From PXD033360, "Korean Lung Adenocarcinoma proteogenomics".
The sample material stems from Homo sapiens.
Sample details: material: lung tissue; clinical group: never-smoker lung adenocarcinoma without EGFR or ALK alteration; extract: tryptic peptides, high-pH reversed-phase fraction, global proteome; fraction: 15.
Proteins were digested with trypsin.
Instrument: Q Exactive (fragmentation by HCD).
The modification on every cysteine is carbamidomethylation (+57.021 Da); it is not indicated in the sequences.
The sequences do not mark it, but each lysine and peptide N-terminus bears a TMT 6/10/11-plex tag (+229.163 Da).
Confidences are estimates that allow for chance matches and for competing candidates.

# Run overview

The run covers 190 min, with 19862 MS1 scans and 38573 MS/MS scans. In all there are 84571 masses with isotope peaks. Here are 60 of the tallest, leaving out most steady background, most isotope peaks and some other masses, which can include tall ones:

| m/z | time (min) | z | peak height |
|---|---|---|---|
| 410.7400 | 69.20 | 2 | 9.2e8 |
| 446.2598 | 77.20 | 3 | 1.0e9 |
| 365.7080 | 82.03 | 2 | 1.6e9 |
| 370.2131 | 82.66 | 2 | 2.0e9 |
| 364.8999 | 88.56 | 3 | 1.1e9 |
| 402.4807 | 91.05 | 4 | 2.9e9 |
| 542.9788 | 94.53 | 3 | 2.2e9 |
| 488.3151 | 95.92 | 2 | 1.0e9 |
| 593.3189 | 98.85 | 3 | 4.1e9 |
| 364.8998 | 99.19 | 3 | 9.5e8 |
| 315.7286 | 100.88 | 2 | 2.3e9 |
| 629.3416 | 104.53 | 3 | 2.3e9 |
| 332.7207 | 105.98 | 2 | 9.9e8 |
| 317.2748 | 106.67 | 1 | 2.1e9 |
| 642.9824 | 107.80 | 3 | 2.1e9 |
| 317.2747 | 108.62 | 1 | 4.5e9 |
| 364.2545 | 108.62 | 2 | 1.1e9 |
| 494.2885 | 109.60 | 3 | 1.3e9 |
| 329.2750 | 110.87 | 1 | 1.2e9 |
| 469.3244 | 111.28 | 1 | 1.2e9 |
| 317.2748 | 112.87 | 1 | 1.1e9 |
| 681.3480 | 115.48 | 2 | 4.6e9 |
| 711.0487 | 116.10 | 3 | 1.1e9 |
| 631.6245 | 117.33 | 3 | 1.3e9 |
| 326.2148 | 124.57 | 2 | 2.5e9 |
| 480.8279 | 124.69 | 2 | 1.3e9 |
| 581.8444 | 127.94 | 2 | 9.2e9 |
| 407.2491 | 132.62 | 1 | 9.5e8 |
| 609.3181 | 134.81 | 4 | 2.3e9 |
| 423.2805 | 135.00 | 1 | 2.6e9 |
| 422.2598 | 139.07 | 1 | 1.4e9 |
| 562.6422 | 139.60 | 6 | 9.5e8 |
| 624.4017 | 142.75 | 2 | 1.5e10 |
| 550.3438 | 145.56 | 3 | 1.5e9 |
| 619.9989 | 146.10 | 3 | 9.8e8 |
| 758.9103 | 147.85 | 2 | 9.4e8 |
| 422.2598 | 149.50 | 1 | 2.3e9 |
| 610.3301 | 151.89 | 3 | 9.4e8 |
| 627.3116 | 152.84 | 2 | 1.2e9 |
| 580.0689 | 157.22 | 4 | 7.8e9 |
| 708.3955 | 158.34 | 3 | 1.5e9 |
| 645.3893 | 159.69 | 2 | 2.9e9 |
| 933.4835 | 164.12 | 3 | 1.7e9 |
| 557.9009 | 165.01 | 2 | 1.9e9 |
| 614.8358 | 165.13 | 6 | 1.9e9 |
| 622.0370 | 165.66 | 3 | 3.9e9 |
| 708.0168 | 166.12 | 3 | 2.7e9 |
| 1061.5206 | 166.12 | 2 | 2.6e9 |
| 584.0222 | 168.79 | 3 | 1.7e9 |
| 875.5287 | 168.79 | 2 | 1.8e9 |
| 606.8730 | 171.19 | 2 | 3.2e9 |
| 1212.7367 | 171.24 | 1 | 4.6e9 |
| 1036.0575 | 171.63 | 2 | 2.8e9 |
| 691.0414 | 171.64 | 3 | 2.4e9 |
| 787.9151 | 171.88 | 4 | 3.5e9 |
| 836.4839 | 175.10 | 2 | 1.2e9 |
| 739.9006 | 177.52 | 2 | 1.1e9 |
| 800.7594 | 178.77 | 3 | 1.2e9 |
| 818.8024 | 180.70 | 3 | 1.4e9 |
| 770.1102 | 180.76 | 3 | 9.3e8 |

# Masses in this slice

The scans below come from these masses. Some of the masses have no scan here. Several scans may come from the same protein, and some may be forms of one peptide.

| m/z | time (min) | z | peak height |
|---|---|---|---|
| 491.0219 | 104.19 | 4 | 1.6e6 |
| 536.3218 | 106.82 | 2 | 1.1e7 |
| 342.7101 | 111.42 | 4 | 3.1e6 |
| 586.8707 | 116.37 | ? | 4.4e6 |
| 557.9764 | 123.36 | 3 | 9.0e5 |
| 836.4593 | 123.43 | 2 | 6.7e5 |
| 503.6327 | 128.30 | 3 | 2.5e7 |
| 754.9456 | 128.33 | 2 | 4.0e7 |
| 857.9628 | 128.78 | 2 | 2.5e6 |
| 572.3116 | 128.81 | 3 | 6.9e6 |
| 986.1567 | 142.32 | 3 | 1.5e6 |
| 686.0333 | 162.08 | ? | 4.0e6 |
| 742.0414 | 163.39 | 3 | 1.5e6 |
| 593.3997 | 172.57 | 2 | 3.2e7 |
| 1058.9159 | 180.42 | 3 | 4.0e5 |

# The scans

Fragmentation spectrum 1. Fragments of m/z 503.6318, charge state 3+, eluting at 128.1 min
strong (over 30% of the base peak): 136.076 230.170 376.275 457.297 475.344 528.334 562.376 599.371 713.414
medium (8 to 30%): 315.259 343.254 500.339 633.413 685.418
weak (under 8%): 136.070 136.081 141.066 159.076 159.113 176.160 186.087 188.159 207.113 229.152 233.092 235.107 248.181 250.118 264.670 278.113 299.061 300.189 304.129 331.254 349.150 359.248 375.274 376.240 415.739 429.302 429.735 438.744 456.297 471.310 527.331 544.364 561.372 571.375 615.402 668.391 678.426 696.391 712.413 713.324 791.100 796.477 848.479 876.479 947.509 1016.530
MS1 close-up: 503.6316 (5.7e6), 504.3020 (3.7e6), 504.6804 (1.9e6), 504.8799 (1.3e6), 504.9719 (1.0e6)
Peak identities: y1 at 376.275 | y2 at 475.344 | y3 at 562.376 | y4 at 633.413 | y5 at 796.477 | b1 at 343.254 | b2 at 457.297 | b3 at 528.334 | b4 at 599.371 | b5 at 713.414 | b6 at 876.479 | b7 at 947.509 | y1-NH3 at 359.248 | y3-H2O at 544.364 | y4-H2O at 615.402 | b5-NH3 at 696.391 | b8-H2O at 1016.530 | a1 at 315.259 | a2 at 429.302 | a3 at 500.339 | a4 at 571.375 | a5 at 685.418 | a6 at 848.479 | internal AS-H2O at 141.066 | internal AS at 159.076 | internal NA at 186.087 | internal YA-CO at 207.113 | internal YA at 235.107 | internal NY-CO at 250.118 | internal NY at 278.113 | internal ANY at 349.150 | imm Y at 136.076 | cleaved tag at 230.170
Likeliest peptide: INAANYASVK
ID confidence: very high, 99%
Other possibilities: none in contention
Source protein: Putative protein-lysine deacylase ABHD14B (ABHD14B, Q96IU4)

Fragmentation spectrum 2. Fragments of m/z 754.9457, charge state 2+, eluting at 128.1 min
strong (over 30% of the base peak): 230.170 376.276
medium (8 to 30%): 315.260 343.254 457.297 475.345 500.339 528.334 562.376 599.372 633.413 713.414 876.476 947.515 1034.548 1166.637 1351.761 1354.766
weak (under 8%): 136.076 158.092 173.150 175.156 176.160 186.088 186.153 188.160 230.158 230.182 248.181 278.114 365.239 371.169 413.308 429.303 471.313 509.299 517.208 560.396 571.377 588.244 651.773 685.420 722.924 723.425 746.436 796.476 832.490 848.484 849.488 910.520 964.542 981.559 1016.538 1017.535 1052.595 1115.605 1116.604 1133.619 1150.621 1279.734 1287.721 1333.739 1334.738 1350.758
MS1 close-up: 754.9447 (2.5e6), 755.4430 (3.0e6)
The same neutral mass as scan 1, at another charge and at about the same time. Shared peaks include that scan's b5, b6, b7, y1, y2, y3, y4 and y5.
Peak identities: y1 at 376.276 | y2 at 475.345 | y3 at 562.376 | y4 at 633.413 | y5 at 796.476 | y6 at 910.520 | y7 at 981.559 | y8 at 1052.595 | y9 at 1166.637 | b1 at 343.254 | b2 at 457.297 | b3 at 528.334 | b4 at 599.372 | b5 at 713.414 | b6 at 876.476 | b7 at 947.515 | b8 at 1034.548 | b9 at 1133.619 | b8-H2O at 1016.538 | b9-H2O at 1115.605 | a1 at 315.260 | a2 at 429.303 | a3 at 500.339 | a4 at 571.377 | a5 at 685.420 | a6 at 848.484 | precursor-NH3 2+ at 746.436 | internal NA-CO at 158.092 | internal NA at 186.088 | internal NY at 278.114 | internal NAAN at 371.169 | imm Y at 136.076 | cleaved tag at 230.170
Likeliest peptide: INAANYASVK
ID confidence: very high, 99%
Other possibilities: none in contention
Source protein: Putative protein-lysine deacylase ABHD14B (ABHD14B, Q96IU4)

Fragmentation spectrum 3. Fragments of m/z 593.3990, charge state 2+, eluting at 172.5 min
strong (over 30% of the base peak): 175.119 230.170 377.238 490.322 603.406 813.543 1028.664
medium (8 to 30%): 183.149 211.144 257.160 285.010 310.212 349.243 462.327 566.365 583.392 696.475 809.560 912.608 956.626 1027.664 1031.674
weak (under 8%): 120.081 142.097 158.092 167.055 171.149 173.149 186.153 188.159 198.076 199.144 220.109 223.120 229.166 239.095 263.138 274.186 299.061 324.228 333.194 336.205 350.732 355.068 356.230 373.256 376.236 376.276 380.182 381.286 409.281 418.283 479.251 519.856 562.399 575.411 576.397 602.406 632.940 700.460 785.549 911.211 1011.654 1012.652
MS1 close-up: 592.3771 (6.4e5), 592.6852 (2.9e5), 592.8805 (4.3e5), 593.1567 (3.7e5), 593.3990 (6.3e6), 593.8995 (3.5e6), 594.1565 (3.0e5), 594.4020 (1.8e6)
Peak identities: y1 at 175.119 | y2 at 274.186 | y3 at 373.256 | y5 at 583.392 | y6 at 696.475 | y7 at 809.560 | b1 at 377.238 | b2 at 490.322 | b3 at 603.406 | b4 at 700.460 | b5 at 813.543 | b6 at 912.608 | y1-NH3 at 158.092 | y2-NH3 at 257.160 | y3-NH3 at 356.230 | y5-NH3 at 566.365 | a1 at 349.243 | a2 at 462.327 | a3 at 575.411 | a5 at 785.549 | internal VV-CO at 171.149 | internal LP-CO at 183.149 | internal VV at 199.144 | internal LP at 211.144 | internal PIV at 310.212 | internal LLP at 324.228 | internal PIVV at 409.281 | imm F at 120.081 | cleaved tag at 230.170
Likeliest peptide: FLLPIVVR
ID confidence: very high, 99%
Other possibilities: none in contention
Source protein: Serine/threonine-protein phosphatase 4 regulatory subunit 1 (PPP4R1, Q8TF05)

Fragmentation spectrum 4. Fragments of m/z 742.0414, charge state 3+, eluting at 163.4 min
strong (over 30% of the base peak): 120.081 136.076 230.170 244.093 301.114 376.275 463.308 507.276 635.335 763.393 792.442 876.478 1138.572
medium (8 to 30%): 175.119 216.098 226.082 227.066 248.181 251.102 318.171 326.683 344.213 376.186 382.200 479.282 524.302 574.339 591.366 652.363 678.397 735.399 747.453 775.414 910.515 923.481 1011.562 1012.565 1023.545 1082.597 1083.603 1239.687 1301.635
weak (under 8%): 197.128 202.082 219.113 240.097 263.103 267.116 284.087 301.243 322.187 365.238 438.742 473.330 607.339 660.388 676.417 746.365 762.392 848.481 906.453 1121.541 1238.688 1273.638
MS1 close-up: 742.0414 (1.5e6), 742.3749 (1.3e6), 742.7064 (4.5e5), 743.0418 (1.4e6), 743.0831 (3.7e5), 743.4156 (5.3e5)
Peak identities: y1 at 376.275 | y2 at 463.308 | y3 at 591.366 | y4 at 678.397 | y5 at 792.442 | y6 at 923.481 | b1 at 344.213 | b2 at 507.276 | b3 at 635.335 | b4 at 763.393 | b5 at 876.478 | b6 at 1023.545 | b7 at 1138.572 | b8 at 1301.635 | y3-NH3 at 574.339 | y4-H2O at 660.388 | y5-NH3 at 775.414 | y6-NH3 at 906.453 | b4-NH3 at 746.365 | b7-NH3 at 1121.541 | a2 at 479.282 | a3 at 607.339 | a4 at 735.399 | a5 at 848.481 | a8 at 1273.638 | internal NS at 202.082 | internal SQ at 216.098 | internal FD at 263.103 | internal LFD at 376.186 | imm F at 120.081 | imm Y at 136.076 | cleaved tag at 230.170
Likeliest peptide: NYQQLFDYMNSQSK
ID confidence: very high, 99%
Other possibilities: none in contention
Source protein: Alpha-mannosidase 2 (MAN2A1, Q16706)

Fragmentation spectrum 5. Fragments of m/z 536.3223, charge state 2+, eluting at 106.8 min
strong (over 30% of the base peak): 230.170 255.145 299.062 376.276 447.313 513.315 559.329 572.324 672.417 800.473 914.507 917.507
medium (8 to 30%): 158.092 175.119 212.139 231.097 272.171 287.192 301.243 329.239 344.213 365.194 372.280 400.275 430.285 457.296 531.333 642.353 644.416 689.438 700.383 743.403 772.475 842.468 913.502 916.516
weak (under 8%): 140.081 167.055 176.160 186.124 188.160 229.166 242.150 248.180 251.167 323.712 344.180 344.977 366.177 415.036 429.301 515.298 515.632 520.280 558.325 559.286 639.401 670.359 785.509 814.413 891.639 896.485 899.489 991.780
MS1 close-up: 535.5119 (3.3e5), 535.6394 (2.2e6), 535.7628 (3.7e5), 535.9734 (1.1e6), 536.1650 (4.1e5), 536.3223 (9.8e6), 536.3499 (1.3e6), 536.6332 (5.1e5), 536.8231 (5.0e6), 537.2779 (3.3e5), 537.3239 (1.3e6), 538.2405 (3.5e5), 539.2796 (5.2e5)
Peak identities: y1 at 175.119 | y2 at 272.171 | y4 at 513.315 | y5 at 642.353 | y6 at 743.403 | b1 at 329.239 | b2 at 430.285 | b3 at 559.329 | b4 at 672.417 | b5 at 800.473 | y1-NH3 at 158.092 | y2-NH3 at 255.145 | a1 at 301.243 | a3 at 531.333 | a4 at 644.416 | a5 at 772.475 | internal TE at 231.097 | internal LQ at 242.150 | internal TEL at 344.180 | cleaved tag at 230.170
Likeliest peptide: VTELQPR
ID confidence: very high, 99%
Other possibilities: none in contention
Source protein: Prostasin (PRSS8, Q16651)

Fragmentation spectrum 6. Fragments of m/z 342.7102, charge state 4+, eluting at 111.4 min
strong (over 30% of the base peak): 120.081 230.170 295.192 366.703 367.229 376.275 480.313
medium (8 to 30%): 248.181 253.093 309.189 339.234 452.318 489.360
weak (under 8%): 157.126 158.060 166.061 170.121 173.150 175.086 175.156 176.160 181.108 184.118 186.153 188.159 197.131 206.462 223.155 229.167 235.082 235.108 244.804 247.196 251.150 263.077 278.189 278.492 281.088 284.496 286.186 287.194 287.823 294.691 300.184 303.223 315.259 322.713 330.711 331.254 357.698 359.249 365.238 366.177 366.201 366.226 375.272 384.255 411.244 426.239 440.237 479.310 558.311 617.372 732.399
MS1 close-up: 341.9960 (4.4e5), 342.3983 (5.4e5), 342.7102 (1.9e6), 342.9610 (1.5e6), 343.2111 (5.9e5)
Peak identities: y1 at 376.275 | y2 at 489.360 | b1 at 367.229 | b1 2+ at 184.118 | b2 at 480.313 | b3 at 617.372 | b3 2+ at 309.189 | b3 3+ at 206.462 | b4 at 732.399 | b4 2+ at 366.703 | b4 3+ at 244.804 | b5 2+ at 440.237 | y1-NH3 at 359.249 | b3-H2O 2+ at 300.184 | b4-H2O 2+ at 357.698 | a1 at 339.234 | a2 at 452.318 | internal LH-CO at 223.155 | internal LH at 251.150 | internal HD at 253.093 | internal LHD at 366.177 | imm F at 120.081 | cleaved tag at 230.170
Likeliest peptide: HLHDFLK
ID confidence: very high, 99%
Other possibilities: none in contention
Source protein: Serine/threonine-protein phosphatase 4 regulatory subunit 1 (PPP4R1, Q8TF05)

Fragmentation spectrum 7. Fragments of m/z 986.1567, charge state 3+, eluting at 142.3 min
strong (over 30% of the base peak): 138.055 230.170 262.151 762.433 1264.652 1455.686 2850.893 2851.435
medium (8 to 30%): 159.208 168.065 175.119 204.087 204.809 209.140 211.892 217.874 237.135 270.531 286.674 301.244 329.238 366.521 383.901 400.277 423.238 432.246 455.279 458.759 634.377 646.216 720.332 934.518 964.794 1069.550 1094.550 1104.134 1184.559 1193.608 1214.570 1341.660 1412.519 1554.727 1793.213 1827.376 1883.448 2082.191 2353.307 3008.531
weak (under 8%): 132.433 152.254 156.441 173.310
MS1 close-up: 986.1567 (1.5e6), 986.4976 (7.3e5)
Peak identities: y1 at 175.119 | y2 at 262.151 | y7 at 720.332 | y10 at 1069.550 | y11 at 1184.559 | y14 at 1455.686 | y15 at 1554.727 | b1 at 329.238 | b2 at 400.277 | b4 at 634.377 | b6 at 762.433 | b8 at 934.518 | b9 at 1094.550 | b10 at 1193.608 | b11 at 1264.652 | a1 at 301.244 | internal HV-CO at 209.140 | internal HV at 237.135 | cleaved tag at 230.170
Likeliest peptide: VAFSGATACVAHVDGVDLHVANTGDSR picked at isotope +1
ID confidence: very high, 99%
Other possibilities: none in contention
Source protein: [Pyruvate dehydrogenase [acetyl-transferring]]-phosphatase 1, mitochondrial (PDP1, Q9P0J1)

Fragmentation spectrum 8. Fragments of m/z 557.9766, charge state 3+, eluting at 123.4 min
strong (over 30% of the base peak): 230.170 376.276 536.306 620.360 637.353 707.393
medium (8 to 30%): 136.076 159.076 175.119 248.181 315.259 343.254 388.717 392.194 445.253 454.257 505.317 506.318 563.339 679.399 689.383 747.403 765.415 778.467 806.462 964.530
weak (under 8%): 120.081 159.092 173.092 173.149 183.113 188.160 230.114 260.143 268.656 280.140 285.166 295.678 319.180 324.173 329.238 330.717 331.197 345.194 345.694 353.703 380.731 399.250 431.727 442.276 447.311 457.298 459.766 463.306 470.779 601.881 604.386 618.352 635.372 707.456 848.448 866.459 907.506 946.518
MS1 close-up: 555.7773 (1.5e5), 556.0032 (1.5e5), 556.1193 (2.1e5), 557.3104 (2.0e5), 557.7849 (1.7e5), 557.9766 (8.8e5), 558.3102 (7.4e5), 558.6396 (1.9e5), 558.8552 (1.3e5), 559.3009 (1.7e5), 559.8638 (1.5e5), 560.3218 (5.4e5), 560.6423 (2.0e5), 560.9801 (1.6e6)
Peak identities: y1 at 376.276 | y2 at 536.306 | y2 2+ at 268.656 | y3 at 637.353 | y3 2+ at 319.180 | y5 at 765.415 | y6 at 866.459 | b1 at 343.254 | b2 at 506.318 | b3 at 563.339 | b4 at 620.360 | b5 at 707.393 | b6 at 806.462 | b7 at 907.506 | b8 at 964.530 | y2-NH3 2+ at 260.143 | y4-H2O 2+ at 345.694 | y5-H2O at 747.403 | y6-H2O at 848.448 | b5-H2O at 689.383 | b8-H2O at 946.518 | a1 at 315.259 | a5 at 679.399 | a6 at 778.467 | internal TG at 159.076 | internal AT at 173.092 | internal TGA at 230.114 | imm Y at 136.076 | cleaved tag at 230.170
Likeliest peptide: IYGGSVTGATCK
ID confidence: very high, 99%
Other possibilities: none in contention
Source protein: Triosephosphate isomerase (TPI1, P60174)

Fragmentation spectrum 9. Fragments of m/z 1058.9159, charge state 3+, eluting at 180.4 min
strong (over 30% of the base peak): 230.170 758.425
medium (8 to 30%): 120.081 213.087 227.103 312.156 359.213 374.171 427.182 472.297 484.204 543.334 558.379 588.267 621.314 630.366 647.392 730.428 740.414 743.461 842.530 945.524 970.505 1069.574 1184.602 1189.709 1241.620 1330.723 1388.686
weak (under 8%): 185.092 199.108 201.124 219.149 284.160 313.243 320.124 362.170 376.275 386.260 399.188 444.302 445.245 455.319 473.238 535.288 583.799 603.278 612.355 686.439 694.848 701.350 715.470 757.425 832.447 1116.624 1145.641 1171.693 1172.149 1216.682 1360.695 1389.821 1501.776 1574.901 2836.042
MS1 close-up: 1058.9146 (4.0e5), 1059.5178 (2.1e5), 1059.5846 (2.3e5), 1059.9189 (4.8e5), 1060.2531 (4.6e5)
Peak identities: y7 at 832.447 | y8 at 1189.709 | y10 at 1389.821 | y13 at 1574.901 | b1 at 359.213 | b2 at 472.297 | b3 at 543.334 | b4 at 630.366 | b5 at 758.425 | b7 at 970.505 | b8 at 1069.574 | b9 at 1184.602 | b10 at 1241.620 | b11 at 1388.686 | b12 at 1501.776 | b19 2+ at 1172.149 | y8-H2O at 1171.693 | b4-H2O at 612.355 | b5-H2O at 740.414 | a2 at 444.302 | a5 at 730.428 | a11 at 1360.695 | internal PD-CO at 185.092 | internal PE-CO at 199.108 | internal SL at 201.124 | internal PD at 213.087 | internal PE at 227.103 | internal PDV at 312.156 | internal DGF at 320.124 | internal FVD at 362.170 | internal PEF at 374.171 | internal PDVD at 427.182 | internal KP at 455.319 | internal PEFV at 473.238 | internal PDVDG at 484.204 | internal SLK at 558.379 | internal PEFVD at 588.267 | internal PEFVDI at 701.350 | imm F at 120.081 | cleaved tag at 230.170
Likeliest peptide: ELASQPDVDGFLVGGASLKPEFVDII
ID confidence: very high, 99%
Other possibilities: none in contention
Source protein: Triosephosphate isomerase (TPI1, P60174)

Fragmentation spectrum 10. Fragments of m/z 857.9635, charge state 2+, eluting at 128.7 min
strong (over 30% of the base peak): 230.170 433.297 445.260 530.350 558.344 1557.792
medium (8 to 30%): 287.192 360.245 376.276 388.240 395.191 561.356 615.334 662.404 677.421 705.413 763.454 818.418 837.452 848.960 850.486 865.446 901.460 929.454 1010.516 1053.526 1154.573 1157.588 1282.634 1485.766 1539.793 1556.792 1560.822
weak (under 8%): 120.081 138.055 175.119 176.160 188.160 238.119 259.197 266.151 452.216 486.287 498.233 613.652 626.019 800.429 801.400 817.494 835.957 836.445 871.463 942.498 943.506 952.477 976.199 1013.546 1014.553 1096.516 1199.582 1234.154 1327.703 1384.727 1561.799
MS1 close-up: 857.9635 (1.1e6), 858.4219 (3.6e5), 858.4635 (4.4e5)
Peak identities: y1 at 376.276 | y2 at 433.297 | y3 at 561.356 | y4 at 662.404 | y5 at 763.454 | y6 at 850.486 | y7 at 1010.516 | y8 at 1157.588 | y10 at 1327.703 | b1 at 287.192 | b2 at 388.240 | b3 at 445.260 | b4 at 558.344 | b5 at 705.413 | b6 at 865.446 | b7 at 952.477 | b8 at 1053.526 | b9 at 1154.573 | b10 at 1282.634 | a1 at 259.197 | a2 at 360.245 | a4 at 530.350 | a5 at 677.421 | a6 at 837.452 | precursor-H2O 2+ at 848.960 | imm F at 120.081 | cleaved tag at 230.170
Likeliest peptide: GTGLFCSTTQGK
ID confidence: very high, 99%
Other possibilities: none in contention
Source protein: Alpha-mannosidase 2 (MAN2A1, Q16706)

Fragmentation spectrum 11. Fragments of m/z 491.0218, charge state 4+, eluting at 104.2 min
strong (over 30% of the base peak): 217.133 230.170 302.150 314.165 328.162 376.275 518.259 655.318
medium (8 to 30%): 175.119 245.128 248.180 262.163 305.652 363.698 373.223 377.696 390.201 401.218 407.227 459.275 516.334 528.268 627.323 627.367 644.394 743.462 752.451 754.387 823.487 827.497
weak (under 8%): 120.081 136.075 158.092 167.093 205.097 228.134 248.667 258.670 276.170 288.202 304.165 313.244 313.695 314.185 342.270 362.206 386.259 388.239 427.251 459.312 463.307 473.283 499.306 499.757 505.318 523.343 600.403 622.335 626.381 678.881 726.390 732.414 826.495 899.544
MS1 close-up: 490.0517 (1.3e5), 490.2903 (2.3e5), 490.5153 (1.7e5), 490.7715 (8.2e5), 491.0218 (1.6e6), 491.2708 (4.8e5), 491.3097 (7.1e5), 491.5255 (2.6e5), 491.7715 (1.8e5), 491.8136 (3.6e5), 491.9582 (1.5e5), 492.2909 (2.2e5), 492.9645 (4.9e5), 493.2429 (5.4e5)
Peak identities: y1 at 376.275 | y2 2+ at 262.163 | b1 at 390.201 | b2 at 518.259 | b3 at 655.318 | b3 2+ at 328.162 | b4 at 754.387 | b4 2+ at 377.696 | b6 2+ at 499.757 | b7 2+ at 528.268 | y2-CH4SO at 459.312 | y3-CH4SO at 516.334 | y4-CH4SO at 644.394 | y5-CH4SO at 743.462 | y7-CH4SO at 899.544 | a1 at 362.206 | a3 at 627.323 | a4 at 726.390 | internal PFG at 302.150 | internal FGV at 304.165 | internal VPFG at 401.218 | imm F at 120.081 | cleaved tag at 230.170
Likeliest peptide: CQHVPFGVVQGM(ox)K
ID confidence: high, 90%
Other possibilities: none in contention
Source protein: Probable arginine--tRNA ligase, mitochondrial (RARS2, Q5T160)

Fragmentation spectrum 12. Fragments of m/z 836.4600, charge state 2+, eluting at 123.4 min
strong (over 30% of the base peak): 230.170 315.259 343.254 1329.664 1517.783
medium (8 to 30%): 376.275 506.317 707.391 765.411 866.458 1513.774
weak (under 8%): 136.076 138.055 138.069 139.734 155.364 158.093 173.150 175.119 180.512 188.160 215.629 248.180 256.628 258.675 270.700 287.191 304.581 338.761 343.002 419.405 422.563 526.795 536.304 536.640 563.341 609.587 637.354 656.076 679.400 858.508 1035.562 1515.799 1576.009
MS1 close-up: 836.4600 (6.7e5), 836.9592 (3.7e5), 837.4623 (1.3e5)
Same neutral mass as scan 8, in a different charge state and at about the same time. Shared peaks include scan 8's b2, b3, b5, y1, y2, y3, y5 and y6.
Peak identities: y1 at 376.275 | y2 at 536.304 | y3 at 637.354 | y5 at 765.411 | y6 at 866.458 | y11 at 1329.664 | b1 at 343.254 | b2 at 506.317 | b3 at 563.341 | b5 at 707.391 | b9 at 1035.562 | a1 at 315.259 | a5 at 679.400 | imm Y at 136.076 | cleaved tag at 230.170
Likeliest peptide: IYGGSVTGATCK
ID confidence: very high, 99%
Other possibilities: none in contention
Source protein: Triosephosphate isomerase (TPI1, P60174)

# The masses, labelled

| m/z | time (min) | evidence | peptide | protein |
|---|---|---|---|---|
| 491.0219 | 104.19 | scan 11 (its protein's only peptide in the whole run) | CQHVPFGVVQGM(ox)K | RARS2 (rests on one peptide) |
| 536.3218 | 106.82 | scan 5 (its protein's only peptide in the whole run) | VTELQPR | PRSS8 (rests on one peptide) |
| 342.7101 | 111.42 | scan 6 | HLHDFLK | PPP4R1 |
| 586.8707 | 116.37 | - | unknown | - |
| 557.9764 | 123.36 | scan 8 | IYGGSVTGATCK | TPI1 |
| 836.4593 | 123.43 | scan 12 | IYGGSVTGATCK | TPI1 |
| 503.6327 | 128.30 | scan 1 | INAANYASVK | ABHD14B |
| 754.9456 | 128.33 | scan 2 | INAANYASVK | ABHD14B |
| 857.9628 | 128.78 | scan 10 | GTGLFCSTTQGK | MAN2A1 |
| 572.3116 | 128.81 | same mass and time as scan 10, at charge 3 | GTGLFCSTTQGK | MAN2A1 |
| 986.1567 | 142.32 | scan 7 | VAFSGATACVAHVDGVDLHVANTGDSR picked at isotope +1 | PDP1 |
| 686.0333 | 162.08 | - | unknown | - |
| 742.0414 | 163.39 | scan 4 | NYQQLFDYMNSQSK | MAN2A1 |
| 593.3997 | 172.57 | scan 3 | FLLPIVVR | PPP4R1 |
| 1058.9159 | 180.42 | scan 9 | ELASQPDVDGFLVGGASLKPEFVDII | TPI1 |

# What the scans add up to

- Scans 3 and 6: 2 peptides of Serine/threonine-protein phosphatase 4 regulatory subunit 1 (PPP4R1, Q8TF05). These scans cover residues 131-138 and 724-730 of its 950 residues.
- Scans 4 and 10: 2 peptides of Alpha-mannosidase 2 (MAN2A1, Q16706). These scans cover residues 441-454 and 1083-1094 of its 1144 residues.
- Scans 8, 9 and 12: 2 peptides of Triosephosphate isomerase (TPI1, P60174). These scans cover residues 208-245 of its 249 residues.